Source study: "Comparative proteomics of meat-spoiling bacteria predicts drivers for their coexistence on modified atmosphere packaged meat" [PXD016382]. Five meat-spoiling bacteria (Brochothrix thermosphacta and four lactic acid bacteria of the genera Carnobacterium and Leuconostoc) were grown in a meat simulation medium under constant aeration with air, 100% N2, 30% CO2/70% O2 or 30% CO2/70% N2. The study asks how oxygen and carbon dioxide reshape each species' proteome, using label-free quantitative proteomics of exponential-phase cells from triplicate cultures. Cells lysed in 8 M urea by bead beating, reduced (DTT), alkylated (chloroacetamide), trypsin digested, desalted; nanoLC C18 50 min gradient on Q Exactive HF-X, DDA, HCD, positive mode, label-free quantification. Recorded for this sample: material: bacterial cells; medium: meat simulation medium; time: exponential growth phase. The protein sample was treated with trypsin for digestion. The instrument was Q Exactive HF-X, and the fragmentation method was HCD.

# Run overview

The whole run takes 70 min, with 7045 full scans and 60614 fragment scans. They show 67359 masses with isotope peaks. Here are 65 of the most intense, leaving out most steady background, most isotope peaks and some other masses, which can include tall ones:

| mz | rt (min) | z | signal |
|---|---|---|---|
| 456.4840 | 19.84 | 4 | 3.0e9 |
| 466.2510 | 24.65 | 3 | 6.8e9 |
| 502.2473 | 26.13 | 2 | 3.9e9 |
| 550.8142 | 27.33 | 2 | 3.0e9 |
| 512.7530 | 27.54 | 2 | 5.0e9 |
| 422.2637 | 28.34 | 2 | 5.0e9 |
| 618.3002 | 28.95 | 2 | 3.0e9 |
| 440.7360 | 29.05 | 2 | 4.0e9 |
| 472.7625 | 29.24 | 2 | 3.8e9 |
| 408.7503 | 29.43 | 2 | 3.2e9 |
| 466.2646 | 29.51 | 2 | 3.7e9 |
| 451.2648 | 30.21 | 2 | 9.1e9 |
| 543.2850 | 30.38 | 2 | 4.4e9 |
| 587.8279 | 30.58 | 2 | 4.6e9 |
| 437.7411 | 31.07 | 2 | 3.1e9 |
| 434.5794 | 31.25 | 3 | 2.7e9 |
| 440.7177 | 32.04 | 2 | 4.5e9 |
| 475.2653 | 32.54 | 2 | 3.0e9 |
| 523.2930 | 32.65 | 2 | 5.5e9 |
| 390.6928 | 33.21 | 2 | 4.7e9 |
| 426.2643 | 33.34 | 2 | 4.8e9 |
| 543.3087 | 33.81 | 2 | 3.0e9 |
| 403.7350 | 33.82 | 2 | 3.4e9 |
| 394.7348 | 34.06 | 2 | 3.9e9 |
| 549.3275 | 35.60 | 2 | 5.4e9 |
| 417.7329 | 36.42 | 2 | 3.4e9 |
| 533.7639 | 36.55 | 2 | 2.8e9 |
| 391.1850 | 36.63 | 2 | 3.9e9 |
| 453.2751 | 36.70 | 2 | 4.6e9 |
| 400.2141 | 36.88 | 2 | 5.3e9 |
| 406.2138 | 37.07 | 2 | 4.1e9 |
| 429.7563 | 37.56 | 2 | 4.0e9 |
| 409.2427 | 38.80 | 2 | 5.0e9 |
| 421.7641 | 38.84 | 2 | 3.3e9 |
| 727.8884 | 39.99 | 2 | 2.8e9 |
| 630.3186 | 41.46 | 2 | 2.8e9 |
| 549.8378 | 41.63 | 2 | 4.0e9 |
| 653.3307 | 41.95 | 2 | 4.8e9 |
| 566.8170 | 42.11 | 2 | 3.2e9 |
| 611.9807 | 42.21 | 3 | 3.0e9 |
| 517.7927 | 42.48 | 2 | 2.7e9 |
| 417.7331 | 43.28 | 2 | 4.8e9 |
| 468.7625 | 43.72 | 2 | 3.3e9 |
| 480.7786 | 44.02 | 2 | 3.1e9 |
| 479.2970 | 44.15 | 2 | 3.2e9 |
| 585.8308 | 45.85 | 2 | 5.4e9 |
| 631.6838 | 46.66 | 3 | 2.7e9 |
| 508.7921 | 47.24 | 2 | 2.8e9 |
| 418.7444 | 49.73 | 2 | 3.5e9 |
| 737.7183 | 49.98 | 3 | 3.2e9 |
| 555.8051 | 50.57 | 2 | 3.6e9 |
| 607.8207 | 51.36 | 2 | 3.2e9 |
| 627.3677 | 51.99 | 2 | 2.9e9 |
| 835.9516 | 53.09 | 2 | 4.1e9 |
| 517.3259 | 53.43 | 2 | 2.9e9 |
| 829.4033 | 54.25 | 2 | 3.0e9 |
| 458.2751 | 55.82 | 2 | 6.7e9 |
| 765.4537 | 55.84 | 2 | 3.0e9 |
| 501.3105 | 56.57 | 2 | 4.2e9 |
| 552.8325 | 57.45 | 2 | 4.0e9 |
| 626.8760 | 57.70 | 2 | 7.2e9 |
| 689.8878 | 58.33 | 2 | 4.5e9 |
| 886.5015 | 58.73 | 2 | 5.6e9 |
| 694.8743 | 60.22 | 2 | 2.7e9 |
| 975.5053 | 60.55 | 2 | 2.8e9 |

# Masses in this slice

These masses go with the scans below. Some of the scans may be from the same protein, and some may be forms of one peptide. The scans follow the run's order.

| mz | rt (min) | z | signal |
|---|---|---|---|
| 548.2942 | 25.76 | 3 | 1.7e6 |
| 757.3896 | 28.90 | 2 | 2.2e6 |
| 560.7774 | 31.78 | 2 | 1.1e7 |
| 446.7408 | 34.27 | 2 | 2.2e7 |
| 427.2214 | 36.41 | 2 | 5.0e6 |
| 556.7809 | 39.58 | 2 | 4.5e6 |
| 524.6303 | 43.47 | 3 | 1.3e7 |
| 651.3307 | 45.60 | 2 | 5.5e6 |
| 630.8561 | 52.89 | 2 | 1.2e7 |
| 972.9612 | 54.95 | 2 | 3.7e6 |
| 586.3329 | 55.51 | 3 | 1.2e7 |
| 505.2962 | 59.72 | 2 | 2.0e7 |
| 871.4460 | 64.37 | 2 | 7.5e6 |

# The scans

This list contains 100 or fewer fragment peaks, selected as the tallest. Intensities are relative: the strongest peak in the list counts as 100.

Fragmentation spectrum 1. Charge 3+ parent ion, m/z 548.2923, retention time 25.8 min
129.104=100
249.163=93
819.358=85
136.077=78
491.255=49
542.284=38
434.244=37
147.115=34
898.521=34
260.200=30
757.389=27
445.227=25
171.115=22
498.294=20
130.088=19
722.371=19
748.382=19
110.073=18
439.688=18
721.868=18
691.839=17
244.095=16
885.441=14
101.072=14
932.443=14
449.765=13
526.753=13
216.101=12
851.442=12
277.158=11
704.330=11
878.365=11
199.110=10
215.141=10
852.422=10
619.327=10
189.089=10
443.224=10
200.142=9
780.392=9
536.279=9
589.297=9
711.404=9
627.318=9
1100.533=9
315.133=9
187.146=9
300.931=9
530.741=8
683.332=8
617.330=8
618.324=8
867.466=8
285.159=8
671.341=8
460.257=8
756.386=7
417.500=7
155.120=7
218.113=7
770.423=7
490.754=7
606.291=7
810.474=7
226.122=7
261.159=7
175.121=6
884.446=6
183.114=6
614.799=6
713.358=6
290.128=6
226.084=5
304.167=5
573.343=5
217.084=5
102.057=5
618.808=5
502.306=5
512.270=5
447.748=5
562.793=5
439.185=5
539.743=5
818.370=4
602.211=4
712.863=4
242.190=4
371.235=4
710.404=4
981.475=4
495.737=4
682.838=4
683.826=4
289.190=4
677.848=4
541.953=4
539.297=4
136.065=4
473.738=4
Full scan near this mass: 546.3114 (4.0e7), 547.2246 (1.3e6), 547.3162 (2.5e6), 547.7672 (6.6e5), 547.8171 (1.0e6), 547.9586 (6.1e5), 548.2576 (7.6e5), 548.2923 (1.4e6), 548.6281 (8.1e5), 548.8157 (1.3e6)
Best match: KATLQSQHETEELK at M+1, near certain, 99%
Protein: Plasmid recombination protein (KII88_00060, A0AB35FW34)
Peak annotations:
mz,ion
147.115,y1
260.200,y2
748.382,y6
885.441,y7
443.224,y7 2+
1100.533,y9
614.799,y10 2+
671.341,y11 2+
721.868,y12 2+
757.389,y13 2+
200.142,b2
447.748,b8 2+
512.270,b9 2+
562.793,b10 2+
627.318,b11 2+
691.839,b12 2+
129.104,y1-H2O
130.088,y1-NH3
242.190,y2-H2O
371.235,y3-H2O
606.291,y10-NH3 2+
712.863,y12-H2O 2+
713.358,y12-NH3 2+
183.114,b2-NH3
618.808,b11-NH3 2+
682.838,b12-H2O 2+
683.332,b12-NH3 2+
541.953,parent-H2O 3+
542.284,parent-NH3 3+
101.072,immonium Q
102.057,immonium E
110.073,immonium H
722.371,y12 2+ M+1

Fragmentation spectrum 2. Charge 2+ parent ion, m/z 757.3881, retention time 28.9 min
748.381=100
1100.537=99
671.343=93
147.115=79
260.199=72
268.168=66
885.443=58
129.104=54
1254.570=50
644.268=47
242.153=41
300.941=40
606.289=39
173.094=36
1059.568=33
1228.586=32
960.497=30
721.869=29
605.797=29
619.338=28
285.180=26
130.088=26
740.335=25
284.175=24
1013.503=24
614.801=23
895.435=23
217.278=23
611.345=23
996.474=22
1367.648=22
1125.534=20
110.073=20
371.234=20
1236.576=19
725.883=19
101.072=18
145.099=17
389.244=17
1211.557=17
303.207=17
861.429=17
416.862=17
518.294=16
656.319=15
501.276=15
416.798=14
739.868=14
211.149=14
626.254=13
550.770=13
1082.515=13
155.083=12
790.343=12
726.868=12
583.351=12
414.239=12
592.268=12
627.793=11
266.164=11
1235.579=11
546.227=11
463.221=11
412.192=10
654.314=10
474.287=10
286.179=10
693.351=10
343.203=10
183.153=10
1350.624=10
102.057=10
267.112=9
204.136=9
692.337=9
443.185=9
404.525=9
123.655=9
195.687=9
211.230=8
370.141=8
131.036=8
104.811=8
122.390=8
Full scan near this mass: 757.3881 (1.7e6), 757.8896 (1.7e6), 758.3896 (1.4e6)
Best match: ATLQSQHETEELK, near certain, 99%
Protein: Plasmid recombination protein (KII88_00060, A0AB35FW34)
Peak annotations:
mz,ion
147.115,y1
260.199,y2
389.244,y3
518.294,y4
619.338,y5
748.381,y6
885.443,y7
1013.503,y8
1100.537,y9
550.770,y9 2+
1228.586,y10
614.801,y10 2+
671.343,y11 2+
721.869,y12 2+
173.094,b2
286.179,b3
414.239,b4
501.276,b5
895.435,b8
996.474,b9
1125.534,b10
1254.570,b11
627.793,b11 2+
1367.648,b12
129.104,y1-H2O
130.088,y1-NH3
371.234,y3-H2O
1082.515,y9-H2O
1211.557,y10-NH3
605.797,y10-H2O 2+
606.289,y10-NH3 2+
155.083,b2-H2O
268.168,b3-H2O
1236.576,b11-H2O
1350.624,b12-NH3
145.099,a2
242.153,internal-LQ
267.112,internal-HE
343.203,internal-TLQ
101.072,immonium Q
102.057,immonium E
110.073,immonium H

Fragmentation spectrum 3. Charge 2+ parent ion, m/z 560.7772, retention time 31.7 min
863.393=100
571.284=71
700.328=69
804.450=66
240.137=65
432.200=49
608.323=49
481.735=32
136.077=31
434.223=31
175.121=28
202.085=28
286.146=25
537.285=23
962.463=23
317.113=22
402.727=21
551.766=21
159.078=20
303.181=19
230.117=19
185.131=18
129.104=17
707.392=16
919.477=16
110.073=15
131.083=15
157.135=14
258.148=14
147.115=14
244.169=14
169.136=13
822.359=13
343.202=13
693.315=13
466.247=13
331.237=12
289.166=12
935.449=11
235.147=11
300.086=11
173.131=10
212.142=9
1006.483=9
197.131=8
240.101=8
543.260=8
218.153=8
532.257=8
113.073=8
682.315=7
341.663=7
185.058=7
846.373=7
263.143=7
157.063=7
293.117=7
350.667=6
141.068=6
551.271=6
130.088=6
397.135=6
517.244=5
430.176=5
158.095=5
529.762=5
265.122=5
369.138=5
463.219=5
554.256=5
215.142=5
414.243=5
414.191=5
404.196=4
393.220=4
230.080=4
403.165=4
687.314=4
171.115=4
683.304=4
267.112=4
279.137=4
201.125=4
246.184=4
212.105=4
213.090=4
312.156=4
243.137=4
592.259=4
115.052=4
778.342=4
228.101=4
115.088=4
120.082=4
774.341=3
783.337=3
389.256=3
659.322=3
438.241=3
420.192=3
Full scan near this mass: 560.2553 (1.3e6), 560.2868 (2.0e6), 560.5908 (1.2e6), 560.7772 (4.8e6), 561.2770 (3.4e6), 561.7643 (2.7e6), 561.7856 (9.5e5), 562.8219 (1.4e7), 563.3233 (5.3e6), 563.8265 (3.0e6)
Best match: SNDPVAAYQR, very likely, 90%
Protein: Orotidine 5'-phosphate decarboxylase (pyrF, A0A9Q3SX38)
Peak annotations:
mz,ion
175.121,y1
303.181,y2
466.247,y3
537.285,y4
608.323,y5
707.392,y6
804.450,y7
402.727,y7 2+
919.477,y8
202.085,b2
317.113,b3
158.095,y1-NH3
185.058,b2-NH3
300.086,b3-NH3
136.077,immonium Y
Probably mixed in: IAIETESNDK [z=2] - y1 147.115, b2 185.131, y4 463.219, y6 693.315, y7 822.359, y8 935.449, y9 1006.483

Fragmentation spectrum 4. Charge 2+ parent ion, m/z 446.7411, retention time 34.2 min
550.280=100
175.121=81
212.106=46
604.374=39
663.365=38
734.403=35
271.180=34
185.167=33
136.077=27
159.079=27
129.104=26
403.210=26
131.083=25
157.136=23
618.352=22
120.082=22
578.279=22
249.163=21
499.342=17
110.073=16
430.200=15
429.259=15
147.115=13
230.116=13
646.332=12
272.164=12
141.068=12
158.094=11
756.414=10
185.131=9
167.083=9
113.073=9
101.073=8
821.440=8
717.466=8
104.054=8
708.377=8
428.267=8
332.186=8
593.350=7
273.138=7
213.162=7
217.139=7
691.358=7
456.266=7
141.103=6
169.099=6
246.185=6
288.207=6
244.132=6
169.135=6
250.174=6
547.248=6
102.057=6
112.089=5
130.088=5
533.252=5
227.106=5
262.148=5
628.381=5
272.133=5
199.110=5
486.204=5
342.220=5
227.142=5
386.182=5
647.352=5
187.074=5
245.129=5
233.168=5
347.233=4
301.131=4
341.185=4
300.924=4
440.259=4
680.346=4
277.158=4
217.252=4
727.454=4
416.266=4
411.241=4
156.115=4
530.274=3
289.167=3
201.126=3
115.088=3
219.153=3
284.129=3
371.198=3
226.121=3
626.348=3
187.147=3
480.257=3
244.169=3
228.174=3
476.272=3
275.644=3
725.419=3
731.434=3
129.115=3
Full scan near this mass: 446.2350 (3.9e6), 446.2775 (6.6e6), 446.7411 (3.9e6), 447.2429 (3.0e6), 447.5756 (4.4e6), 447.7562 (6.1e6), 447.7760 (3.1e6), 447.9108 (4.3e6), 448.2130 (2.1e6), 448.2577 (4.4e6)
Best match: unknown

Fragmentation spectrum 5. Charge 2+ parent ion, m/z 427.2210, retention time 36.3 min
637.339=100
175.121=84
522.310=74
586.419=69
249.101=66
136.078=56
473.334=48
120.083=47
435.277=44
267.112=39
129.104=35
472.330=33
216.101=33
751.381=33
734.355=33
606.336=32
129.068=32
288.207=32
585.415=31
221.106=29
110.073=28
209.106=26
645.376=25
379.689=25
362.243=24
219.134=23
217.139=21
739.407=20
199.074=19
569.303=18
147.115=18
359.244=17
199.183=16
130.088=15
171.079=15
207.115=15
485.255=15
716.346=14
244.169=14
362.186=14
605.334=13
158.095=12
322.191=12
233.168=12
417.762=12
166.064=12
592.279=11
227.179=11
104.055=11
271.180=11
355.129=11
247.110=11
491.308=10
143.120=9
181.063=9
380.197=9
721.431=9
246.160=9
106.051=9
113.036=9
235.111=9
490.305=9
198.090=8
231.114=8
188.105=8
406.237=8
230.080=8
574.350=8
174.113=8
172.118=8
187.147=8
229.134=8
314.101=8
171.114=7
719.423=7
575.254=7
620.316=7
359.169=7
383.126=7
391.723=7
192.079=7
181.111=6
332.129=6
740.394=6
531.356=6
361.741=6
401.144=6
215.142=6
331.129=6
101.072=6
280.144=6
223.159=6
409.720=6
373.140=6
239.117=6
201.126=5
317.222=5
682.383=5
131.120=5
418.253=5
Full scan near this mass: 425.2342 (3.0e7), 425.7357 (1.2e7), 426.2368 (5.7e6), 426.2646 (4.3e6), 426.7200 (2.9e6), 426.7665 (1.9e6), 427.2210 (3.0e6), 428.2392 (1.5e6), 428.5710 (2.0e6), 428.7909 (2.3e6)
Best match: TNDSFLR at M+1, near certain, 99%
Protein: Orotidine 5'-phosphate decarboxylase (pyrF, A0A9Q3SX38)
Peak annotations:
mz,ion
175.121,y1
288.207,y2
435.277,y3
522.310,y4
637.339,y5
751.381,y6
216.101,b2
331.129,b3
158.095,y1-NH3
271.180,y2-NH3
418.253,y3-NH3
620.316,y5-NH3
734.355,y6-NH3
198.090,b2-H2O
199.074,b2-NH3
314.101,b3-NH3
188.105,a2
120.083,immonium F

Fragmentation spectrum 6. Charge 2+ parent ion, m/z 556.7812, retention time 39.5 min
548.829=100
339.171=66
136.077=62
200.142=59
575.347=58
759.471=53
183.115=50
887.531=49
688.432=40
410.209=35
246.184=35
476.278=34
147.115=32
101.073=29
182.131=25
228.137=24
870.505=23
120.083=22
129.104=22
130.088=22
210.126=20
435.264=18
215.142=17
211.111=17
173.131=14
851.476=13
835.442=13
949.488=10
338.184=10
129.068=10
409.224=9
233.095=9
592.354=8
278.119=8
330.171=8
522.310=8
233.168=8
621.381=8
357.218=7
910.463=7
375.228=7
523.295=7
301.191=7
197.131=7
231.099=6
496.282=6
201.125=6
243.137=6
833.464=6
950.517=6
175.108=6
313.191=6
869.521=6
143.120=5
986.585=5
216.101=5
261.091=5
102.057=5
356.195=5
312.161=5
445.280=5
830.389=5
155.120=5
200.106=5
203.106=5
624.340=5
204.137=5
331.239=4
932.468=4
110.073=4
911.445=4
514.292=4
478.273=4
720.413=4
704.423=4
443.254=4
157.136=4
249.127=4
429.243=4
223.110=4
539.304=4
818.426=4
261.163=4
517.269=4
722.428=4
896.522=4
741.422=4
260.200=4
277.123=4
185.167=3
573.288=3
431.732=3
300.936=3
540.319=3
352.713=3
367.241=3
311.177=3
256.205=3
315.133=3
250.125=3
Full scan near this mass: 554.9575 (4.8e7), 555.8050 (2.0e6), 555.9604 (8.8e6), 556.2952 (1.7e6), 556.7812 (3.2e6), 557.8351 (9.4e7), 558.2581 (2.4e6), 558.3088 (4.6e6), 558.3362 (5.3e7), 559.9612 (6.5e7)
Best match: YNDQFNALK, near certain, 99%
Protein: Plasmid recombination protein (KII88_00060, A0AB35FW34)
Peak annotations:
mz,ion
147.115,y1
260.200,y2
331.239,y3
445.280,y4
592.354,y5
720.413,y6
835.442,y7
949.488,y8
278.119,b2
129.104,y1-H2O
130.088,y1-NH3
409.224,y7-H2O 2+
932.468,y8-NH3
261.091,b2-NH3
250.125,a2
101.073,immonium Q
120.083,immonium F
136.077,immonium Y

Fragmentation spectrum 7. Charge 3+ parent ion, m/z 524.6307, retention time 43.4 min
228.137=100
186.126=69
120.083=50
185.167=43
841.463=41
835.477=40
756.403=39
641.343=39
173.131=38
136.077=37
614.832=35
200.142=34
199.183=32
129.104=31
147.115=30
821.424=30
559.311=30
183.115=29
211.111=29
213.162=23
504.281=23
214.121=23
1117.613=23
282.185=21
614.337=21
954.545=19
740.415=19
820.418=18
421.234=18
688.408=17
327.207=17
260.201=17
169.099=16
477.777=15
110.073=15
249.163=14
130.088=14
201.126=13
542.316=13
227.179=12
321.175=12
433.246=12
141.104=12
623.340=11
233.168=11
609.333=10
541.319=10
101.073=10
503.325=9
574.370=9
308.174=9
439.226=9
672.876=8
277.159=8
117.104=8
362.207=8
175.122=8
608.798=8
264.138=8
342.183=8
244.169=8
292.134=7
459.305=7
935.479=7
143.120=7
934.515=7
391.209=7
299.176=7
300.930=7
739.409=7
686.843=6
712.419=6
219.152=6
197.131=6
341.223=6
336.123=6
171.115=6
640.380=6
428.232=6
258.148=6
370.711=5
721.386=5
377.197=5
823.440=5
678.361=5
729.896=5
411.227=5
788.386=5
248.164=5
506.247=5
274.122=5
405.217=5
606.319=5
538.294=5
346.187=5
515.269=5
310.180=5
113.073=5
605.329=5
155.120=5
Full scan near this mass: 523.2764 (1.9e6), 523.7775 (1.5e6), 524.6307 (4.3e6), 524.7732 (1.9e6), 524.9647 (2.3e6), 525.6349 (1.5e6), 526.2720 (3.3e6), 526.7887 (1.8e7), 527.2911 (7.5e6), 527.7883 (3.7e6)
Best match: LNVQYLTVHAAGGTK, near certain, 99%
Protein: Orotidine 5'-phosphate decarboxylase (pyrF, A0A9Q3SX38)
Peak annotations:
mz,ion
147.115,y1
248.164,y2
362.207,y4
433.246,y5
504.281,y6
641.343,y7
321.175,y7 2+
740.415,y8
370.711,y8 2+
841.463,y9
421.234,y9 2+
954.545,y10
477.777,y10 2+
1117.613,y11
559.311,y11 2+
623.340,y12 2+
672.876,y13 2+
729.896,y14 2+
228.137,b2
327.207,b3
129.104,y1-H2O
130.088,y1-NH3
614.337,y12-H2O 2+
614.832,y12-NH3 2+
721.386,y14-NH3 2+
211.111,b2-NH3
310.180,b3-NH3
200.142,a2
173.131,internal-TV-CO
183.115,internal-TV-H2O
186.126,internal-NV-CO
201.126,internal-TV
214.121,internal-NV
249.163,internal-YL-CO
264.138,internal-QY-CO
277.159,internal-YL
292.134,internal-QY
308.174,internal-VHA
342.183,internal-NVQ
405.217,internal-QYL
101.073,immonium Q
110.073,immonium H
136.077,immonium Y

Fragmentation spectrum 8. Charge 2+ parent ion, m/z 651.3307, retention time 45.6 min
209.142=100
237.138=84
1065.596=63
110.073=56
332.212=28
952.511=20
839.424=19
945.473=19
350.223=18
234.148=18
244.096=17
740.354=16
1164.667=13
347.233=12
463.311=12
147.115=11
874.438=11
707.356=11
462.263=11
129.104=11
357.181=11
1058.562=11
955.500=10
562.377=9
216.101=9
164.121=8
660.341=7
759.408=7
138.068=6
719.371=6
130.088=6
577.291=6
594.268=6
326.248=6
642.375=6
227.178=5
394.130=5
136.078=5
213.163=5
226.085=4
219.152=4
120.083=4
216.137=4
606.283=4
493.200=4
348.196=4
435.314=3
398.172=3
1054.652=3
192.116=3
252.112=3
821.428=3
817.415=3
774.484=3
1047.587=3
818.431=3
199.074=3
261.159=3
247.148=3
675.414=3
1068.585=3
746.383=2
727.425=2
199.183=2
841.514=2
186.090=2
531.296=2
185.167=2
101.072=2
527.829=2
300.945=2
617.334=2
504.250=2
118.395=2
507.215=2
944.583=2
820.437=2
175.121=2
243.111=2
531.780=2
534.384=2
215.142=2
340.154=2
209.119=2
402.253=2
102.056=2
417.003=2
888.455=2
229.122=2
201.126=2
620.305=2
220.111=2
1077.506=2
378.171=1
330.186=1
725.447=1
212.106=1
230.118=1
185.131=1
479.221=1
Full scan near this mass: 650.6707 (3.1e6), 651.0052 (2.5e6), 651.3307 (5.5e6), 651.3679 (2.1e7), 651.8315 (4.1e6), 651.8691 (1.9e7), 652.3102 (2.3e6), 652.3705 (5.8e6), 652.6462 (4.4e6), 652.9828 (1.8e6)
Best match: NELADVEENIR, very likely, 90%
Protein: a variant or close relative of Plasmid recombination protein (KII88_00060, A0AB35FW34)
Peak annotations:
mz,ion
175.121,y1
402.253,y3
531.296,y4
660.341,y5
759.408,y6
874.438,y7
945.473,y8
1058.562,y9
244.096,b2
357.181,b3
226.085,b2-H2O
340.154,b3-NH3
216.101,a2
102.056,immonium E
Probably mixed in: HVLIVYDDLSK [z=2] - y1 147.115, y2 234.148, b2 237.138, y3 347.233, b3 350.223, y4 462.263, b4 463.311, b5 562.377, y5 577.291, b6 725.447, y6 740.354, y7 839.424, y8 952.511, b8 955.500, y9 1065.596, b9 1068.585, y10 1164.667

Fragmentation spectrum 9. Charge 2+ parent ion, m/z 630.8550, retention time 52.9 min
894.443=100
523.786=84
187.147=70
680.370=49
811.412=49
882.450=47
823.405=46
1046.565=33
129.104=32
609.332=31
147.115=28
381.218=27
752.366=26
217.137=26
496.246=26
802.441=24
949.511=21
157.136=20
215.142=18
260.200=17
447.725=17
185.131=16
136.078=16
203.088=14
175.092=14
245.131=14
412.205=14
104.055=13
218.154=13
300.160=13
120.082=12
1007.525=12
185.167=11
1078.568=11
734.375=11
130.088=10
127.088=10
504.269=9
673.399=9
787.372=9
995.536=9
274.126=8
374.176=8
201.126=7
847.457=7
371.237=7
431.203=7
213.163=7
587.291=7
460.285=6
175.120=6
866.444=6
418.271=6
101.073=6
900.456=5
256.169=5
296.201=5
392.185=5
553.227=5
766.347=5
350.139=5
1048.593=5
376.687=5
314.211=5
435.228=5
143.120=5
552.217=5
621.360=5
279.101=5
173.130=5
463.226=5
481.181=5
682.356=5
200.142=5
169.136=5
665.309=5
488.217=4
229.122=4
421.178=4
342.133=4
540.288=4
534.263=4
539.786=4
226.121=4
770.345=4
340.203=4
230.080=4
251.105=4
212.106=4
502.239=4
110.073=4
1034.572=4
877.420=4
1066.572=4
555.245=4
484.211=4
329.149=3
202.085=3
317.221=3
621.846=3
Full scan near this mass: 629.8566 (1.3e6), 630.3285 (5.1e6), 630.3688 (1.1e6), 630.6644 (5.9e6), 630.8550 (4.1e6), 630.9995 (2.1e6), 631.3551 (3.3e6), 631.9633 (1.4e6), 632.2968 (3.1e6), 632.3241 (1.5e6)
Best match: TLPFENVAEIK, near certain, 99%
Protein: Plasmid recombination protein (KII88_00060, A0AB35FW34)
Peak annotations:
mz,ion
147.115,y1
260.200,y2
460.285,y4
673.399,y6
802.441,y7
949.511,y8
1046.565,y9
523.786,y9 2+
215.142,b2
129.104,y1-H2O
130.088,y1-NH3
371.237,y3-H2O
187.147,a2
621.846,parent-H2O 2+
300.160,internal-VAE
374.176,internal-PFE
488.217,internal-PFEN
587.291,internal-PFENV
120.082,immonium F

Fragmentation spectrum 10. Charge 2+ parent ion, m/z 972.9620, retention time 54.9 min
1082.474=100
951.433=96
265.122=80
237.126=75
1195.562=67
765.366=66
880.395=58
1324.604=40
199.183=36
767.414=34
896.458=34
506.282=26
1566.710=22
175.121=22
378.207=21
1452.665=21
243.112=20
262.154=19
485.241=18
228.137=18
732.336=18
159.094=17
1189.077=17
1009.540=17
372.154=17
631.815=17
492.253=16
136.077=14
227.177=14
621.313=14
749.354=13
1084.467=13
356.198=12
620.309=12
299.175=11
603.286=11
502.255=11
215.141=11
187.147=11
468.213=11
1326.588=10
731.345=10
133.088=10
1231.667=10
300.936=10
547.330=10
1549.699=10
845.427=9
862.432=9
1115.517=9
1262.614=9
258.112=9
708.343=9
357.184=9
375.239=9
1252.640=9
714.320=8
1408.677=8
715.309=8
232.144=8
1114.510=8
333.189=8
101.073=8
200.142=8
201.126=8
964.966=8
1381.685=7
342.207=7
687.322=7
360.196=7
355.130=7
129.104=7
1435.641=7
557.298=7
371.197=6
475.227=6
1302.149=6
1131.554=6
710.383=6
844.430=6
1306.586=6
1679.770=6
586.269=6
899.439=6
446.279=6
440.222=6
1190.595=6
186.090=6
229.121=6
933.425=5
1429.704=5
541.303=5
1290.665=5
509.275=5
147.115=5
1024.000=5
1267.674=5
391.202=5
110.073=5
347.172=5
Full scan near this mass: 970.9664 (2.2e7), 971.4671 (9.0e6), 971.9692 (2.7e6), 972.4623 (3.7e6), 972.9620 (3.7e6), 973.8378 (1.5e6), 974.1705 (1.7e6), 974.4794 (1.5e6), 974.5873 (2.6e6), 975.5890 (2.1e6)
Best match: TYLNQELMADGSDMLSR at M+1, near certain, 99%
Protein: Plasmid recombination protein (KII88_00060, A0AB35FW34)
Peak annotations:
mz,ion
175.121,y1
262.154,y2
375.239,y3
506.282,y4
621.313,y5
708.343,y6
765.366,y7
880.395,y8
951.433,y9
1082.474,y10
1195.562,y11
1324.604,y12
1452.665,y13
1566.710,y14
265.122,b2
378.207,b3
492.253,b4
620.309,b5
749.354,b6
933.425,y9-H2O
1435.641,y13-NH3
360.196,b3-H2O
475.227,b4-NH3
603.286,b5-NH3
731.345,b6-H2O
732.336,b6-NH3
844.430,b7-H2O
1306.586,b12-NH3
237.126,a2
200.142,internal-LN-CO
201.126,internal-LS
228.137,internal-LN
243.112,internal-NQ
258.112,internal-QE
356.198,internal-LNQ
371.197,internal-QEL
372.154,internal-NQE
391.202,internal-YLN
485.241,internal-LNQE
101.073,immonium Q
136.077,immonium Y
845.427,b7-H2O M+1

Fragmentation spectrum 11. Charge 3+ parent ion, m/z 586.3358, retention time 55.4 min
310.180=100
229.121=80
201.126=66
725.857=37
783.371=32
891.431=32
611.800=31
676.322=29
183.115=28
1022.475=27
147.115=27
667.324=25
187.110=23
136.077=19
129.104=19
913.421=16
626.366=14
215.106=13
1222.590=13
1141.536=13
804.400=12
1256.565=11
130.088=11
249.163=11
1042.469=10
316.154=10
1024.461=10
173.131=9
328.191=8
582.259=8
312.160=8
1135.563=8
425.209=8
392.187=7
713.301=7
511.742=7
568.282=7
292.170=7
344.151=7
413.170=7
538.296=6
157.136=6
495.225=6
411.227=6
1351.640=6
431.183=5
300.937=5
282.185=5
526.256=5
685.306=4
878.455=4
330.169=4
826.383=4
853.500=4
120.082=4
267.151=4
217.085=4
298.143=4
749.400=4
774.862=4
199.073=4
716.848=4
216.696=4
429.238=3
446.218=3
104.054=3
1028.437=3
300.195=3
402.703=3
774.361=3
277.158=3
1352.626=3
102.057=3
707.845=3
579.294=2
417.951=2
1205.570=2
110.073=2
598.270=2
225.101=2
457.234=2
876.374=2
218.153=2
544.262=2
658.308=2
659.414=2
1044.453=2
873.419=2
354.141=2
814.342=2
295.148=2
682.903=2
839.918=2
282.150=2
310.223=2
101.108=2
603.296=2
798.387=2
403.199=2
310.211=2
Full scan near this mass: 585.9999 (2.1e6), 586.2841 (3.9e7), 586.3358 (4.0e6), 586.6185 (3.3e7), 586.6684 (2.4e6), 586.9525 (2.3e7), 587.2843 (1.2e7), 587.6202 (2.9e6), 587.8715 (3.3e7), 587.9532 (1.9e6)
Best match: LYDIPTTVGHAVASIAK at M+1, near certain, 99%
Protein: Orotidine 5'-phosphate decarboxylase (pyrF, A0A9Q3SX38)
Peak annotations:
mz,ion
147.115,y1
218.153,y2
659.414,y7
853.500,y9
626.366,y13 2+
682.903,y14 2+
277.158,b2
392.187,b3
129.104,y1-H2O
130.088,y1-NH3
201.126,y2-NH3
249.163,a2
101.108,immonium K
110.073,immonium H
136.077,immonium Y

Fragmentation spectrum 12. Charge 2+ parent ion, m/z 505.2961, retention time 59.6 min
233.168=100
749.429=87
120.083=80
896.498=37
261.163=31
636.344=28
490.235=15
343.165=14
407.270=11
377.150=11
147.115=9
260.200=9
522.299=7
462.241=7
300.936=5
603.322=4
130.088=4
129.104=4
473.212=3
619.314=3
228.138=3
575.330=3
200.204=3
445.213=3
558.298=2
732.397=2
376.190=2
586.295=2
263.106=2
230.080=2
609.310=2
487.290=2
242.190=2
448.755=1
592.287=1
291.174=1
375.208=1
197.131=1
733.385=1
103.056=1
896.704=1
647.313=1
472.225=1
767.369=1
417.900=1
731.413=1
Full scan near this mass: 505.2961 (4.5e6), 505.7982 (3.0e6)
Best match: LFLNDFLK, near certain, 99%
Protein: Orotidine 5'-phosphate decarboxylase (pyrF, A0A9Q3SX38)
Peak annotations:
mz,ion
147.115,y1
260.200,y2
407.270,y3
522.299,y4
636.344,y5
749.429,y6
896.498,y7
448.755,y7 2+
261.163,b2
603.322,b5
129.104,y1-H2O
130.088,y1-NH3
242.190,y2-H2O
619.314,y5-NH3
731.413,y6-H2O
732.397,y6-NH3
586.295,b5-NH3
233.168,a2
575.330,a5
228.138,internal-LN
230.080,internal-ND
263.106,internal-DF
343.165,internal-LND
375.208,internal-FLN
376.190,internal-DFL
377.150,internal-NDF
490.235,internal-FLND
120.083,immonium F

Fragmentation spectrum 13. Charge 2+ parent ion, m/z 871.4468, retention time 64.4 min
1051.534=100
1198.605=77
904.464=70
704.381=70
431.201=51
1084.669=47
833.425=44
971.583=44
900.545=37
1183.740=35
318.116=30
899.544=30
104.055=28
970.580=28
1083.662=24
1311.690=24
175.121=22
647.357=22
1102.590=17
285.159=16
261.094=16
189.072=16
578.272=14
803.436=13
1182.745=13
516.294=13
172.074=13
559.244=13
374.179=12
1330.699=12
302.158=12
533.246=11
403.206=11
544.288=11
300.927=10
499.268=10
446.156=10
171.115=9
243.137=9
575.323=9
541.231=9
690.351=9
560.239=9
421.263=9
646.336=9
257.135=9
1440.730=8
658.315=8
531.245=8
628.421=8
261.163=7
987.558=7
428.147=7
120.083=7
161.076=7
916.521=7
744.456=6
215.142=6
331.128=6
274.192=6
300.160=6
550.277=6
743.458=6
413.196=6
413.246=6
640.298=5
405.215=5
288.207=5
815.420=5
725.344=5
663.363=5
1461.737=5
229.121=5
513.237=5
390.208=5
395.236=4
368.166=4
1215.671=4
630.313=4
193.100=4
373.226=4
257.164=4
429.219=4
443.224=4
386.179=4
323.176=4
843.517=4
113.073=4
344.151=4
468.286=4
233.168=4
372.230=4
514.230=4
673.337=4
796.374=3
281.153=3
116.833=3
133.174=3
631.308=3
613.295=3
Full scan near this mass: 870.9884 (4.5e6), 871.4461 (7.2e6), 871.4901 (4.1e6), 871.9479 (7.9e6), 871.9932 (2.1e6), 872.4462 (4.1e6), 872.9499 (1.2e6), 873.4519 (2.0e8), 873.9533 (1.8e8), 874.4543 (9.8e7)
Best match: IGMELFFAEGPEFVR, near certain, 99%
Protein: Orotidine 5'-phosphate decarboxylase (pyrF, A0A9Q3SX38)
Peak annotations:
mz,ion
175.121,y1
274.192,y2
421.263,y3
647.357,y5
704.381,y6
833.425,y7
904.464,y8
1051.534,y9
1198.605,y10
1311.690,y11
1440.730,y12
171.115,b2
302.158,b3
431.201,b4
544.288,b5
257.164,y2-NH3
815.420,y7-H2O
403.206,a4
516.294,a5
161.076,internal-GM-CO
189.072,internal-GM
215.142,internal-EL-CO
233.168,internal-LF-CO
243.137,internal-EL
261.094,internal-ME
261.163,internal-LF
318.116,internal-GME
374.179,internal-MEL
390.208,internal-ELF
104.055,immonium M
120.083,immonium F

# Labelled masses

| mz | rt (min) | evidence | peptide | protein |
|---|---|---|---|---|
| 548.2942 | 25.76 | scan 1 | KATLQSQHETEELK at M+1 | Plasmid recombination protein (A0AB35FW34) |
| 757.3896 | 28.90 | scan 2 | ATLQSQHETEELK | Plasmid recombination protein (A0AB35FW34) |
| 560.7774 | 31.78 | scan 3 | SNDPVAAYQR | pyrF |
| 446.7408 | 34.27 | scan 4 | unknown | - |
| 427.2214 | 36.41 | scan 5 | TNDSFLR at M+1 | pyrF |
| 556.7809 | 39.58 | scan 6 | YNDQFNALK | Plasmid recombination protein (A0AB35FW34) |
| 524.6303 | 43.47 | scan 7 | LNVQYLTVHAAGGTK | pyrF |
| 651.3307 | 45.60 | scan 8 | NELADVEENIR | a variant or close relative of Plasmid recombination protein (A0AB35FW34) |
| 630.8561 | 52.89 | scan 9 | TLPFENVAEIK | Plasmid recombination protein (A0AB35FW34) |
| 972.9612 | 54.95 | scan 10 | TYLNQELMADGSDMLSR at M+1 | Plasmid recombination protein (A0AB35FW34) |
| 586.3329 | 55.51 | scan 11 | LYDIPTTVGHAVASIAK at M+1 | pyrF |
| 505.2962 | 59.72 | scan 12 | LFLNDFLK | pyrF |
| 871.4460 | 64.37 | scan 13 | IGMELFFAEGPEFVR | pyrF |

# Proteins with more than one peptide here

- Scans 1, 2, 6, 8, 9 and 10: 6 peptides of Plasmid recombination protein (KII88_00060, A0AB35FW34) or of its close relatives.
- Scans 3, 5, 7, 11, 12 and 13: 6 peptides of Orotidine 5'-phosphate decarboxylase (pyrF, A0A9Q3SX38). These scans cover residues 19-26, 35-49, 64-95, 167-173 and 214-223 of its 230 residues.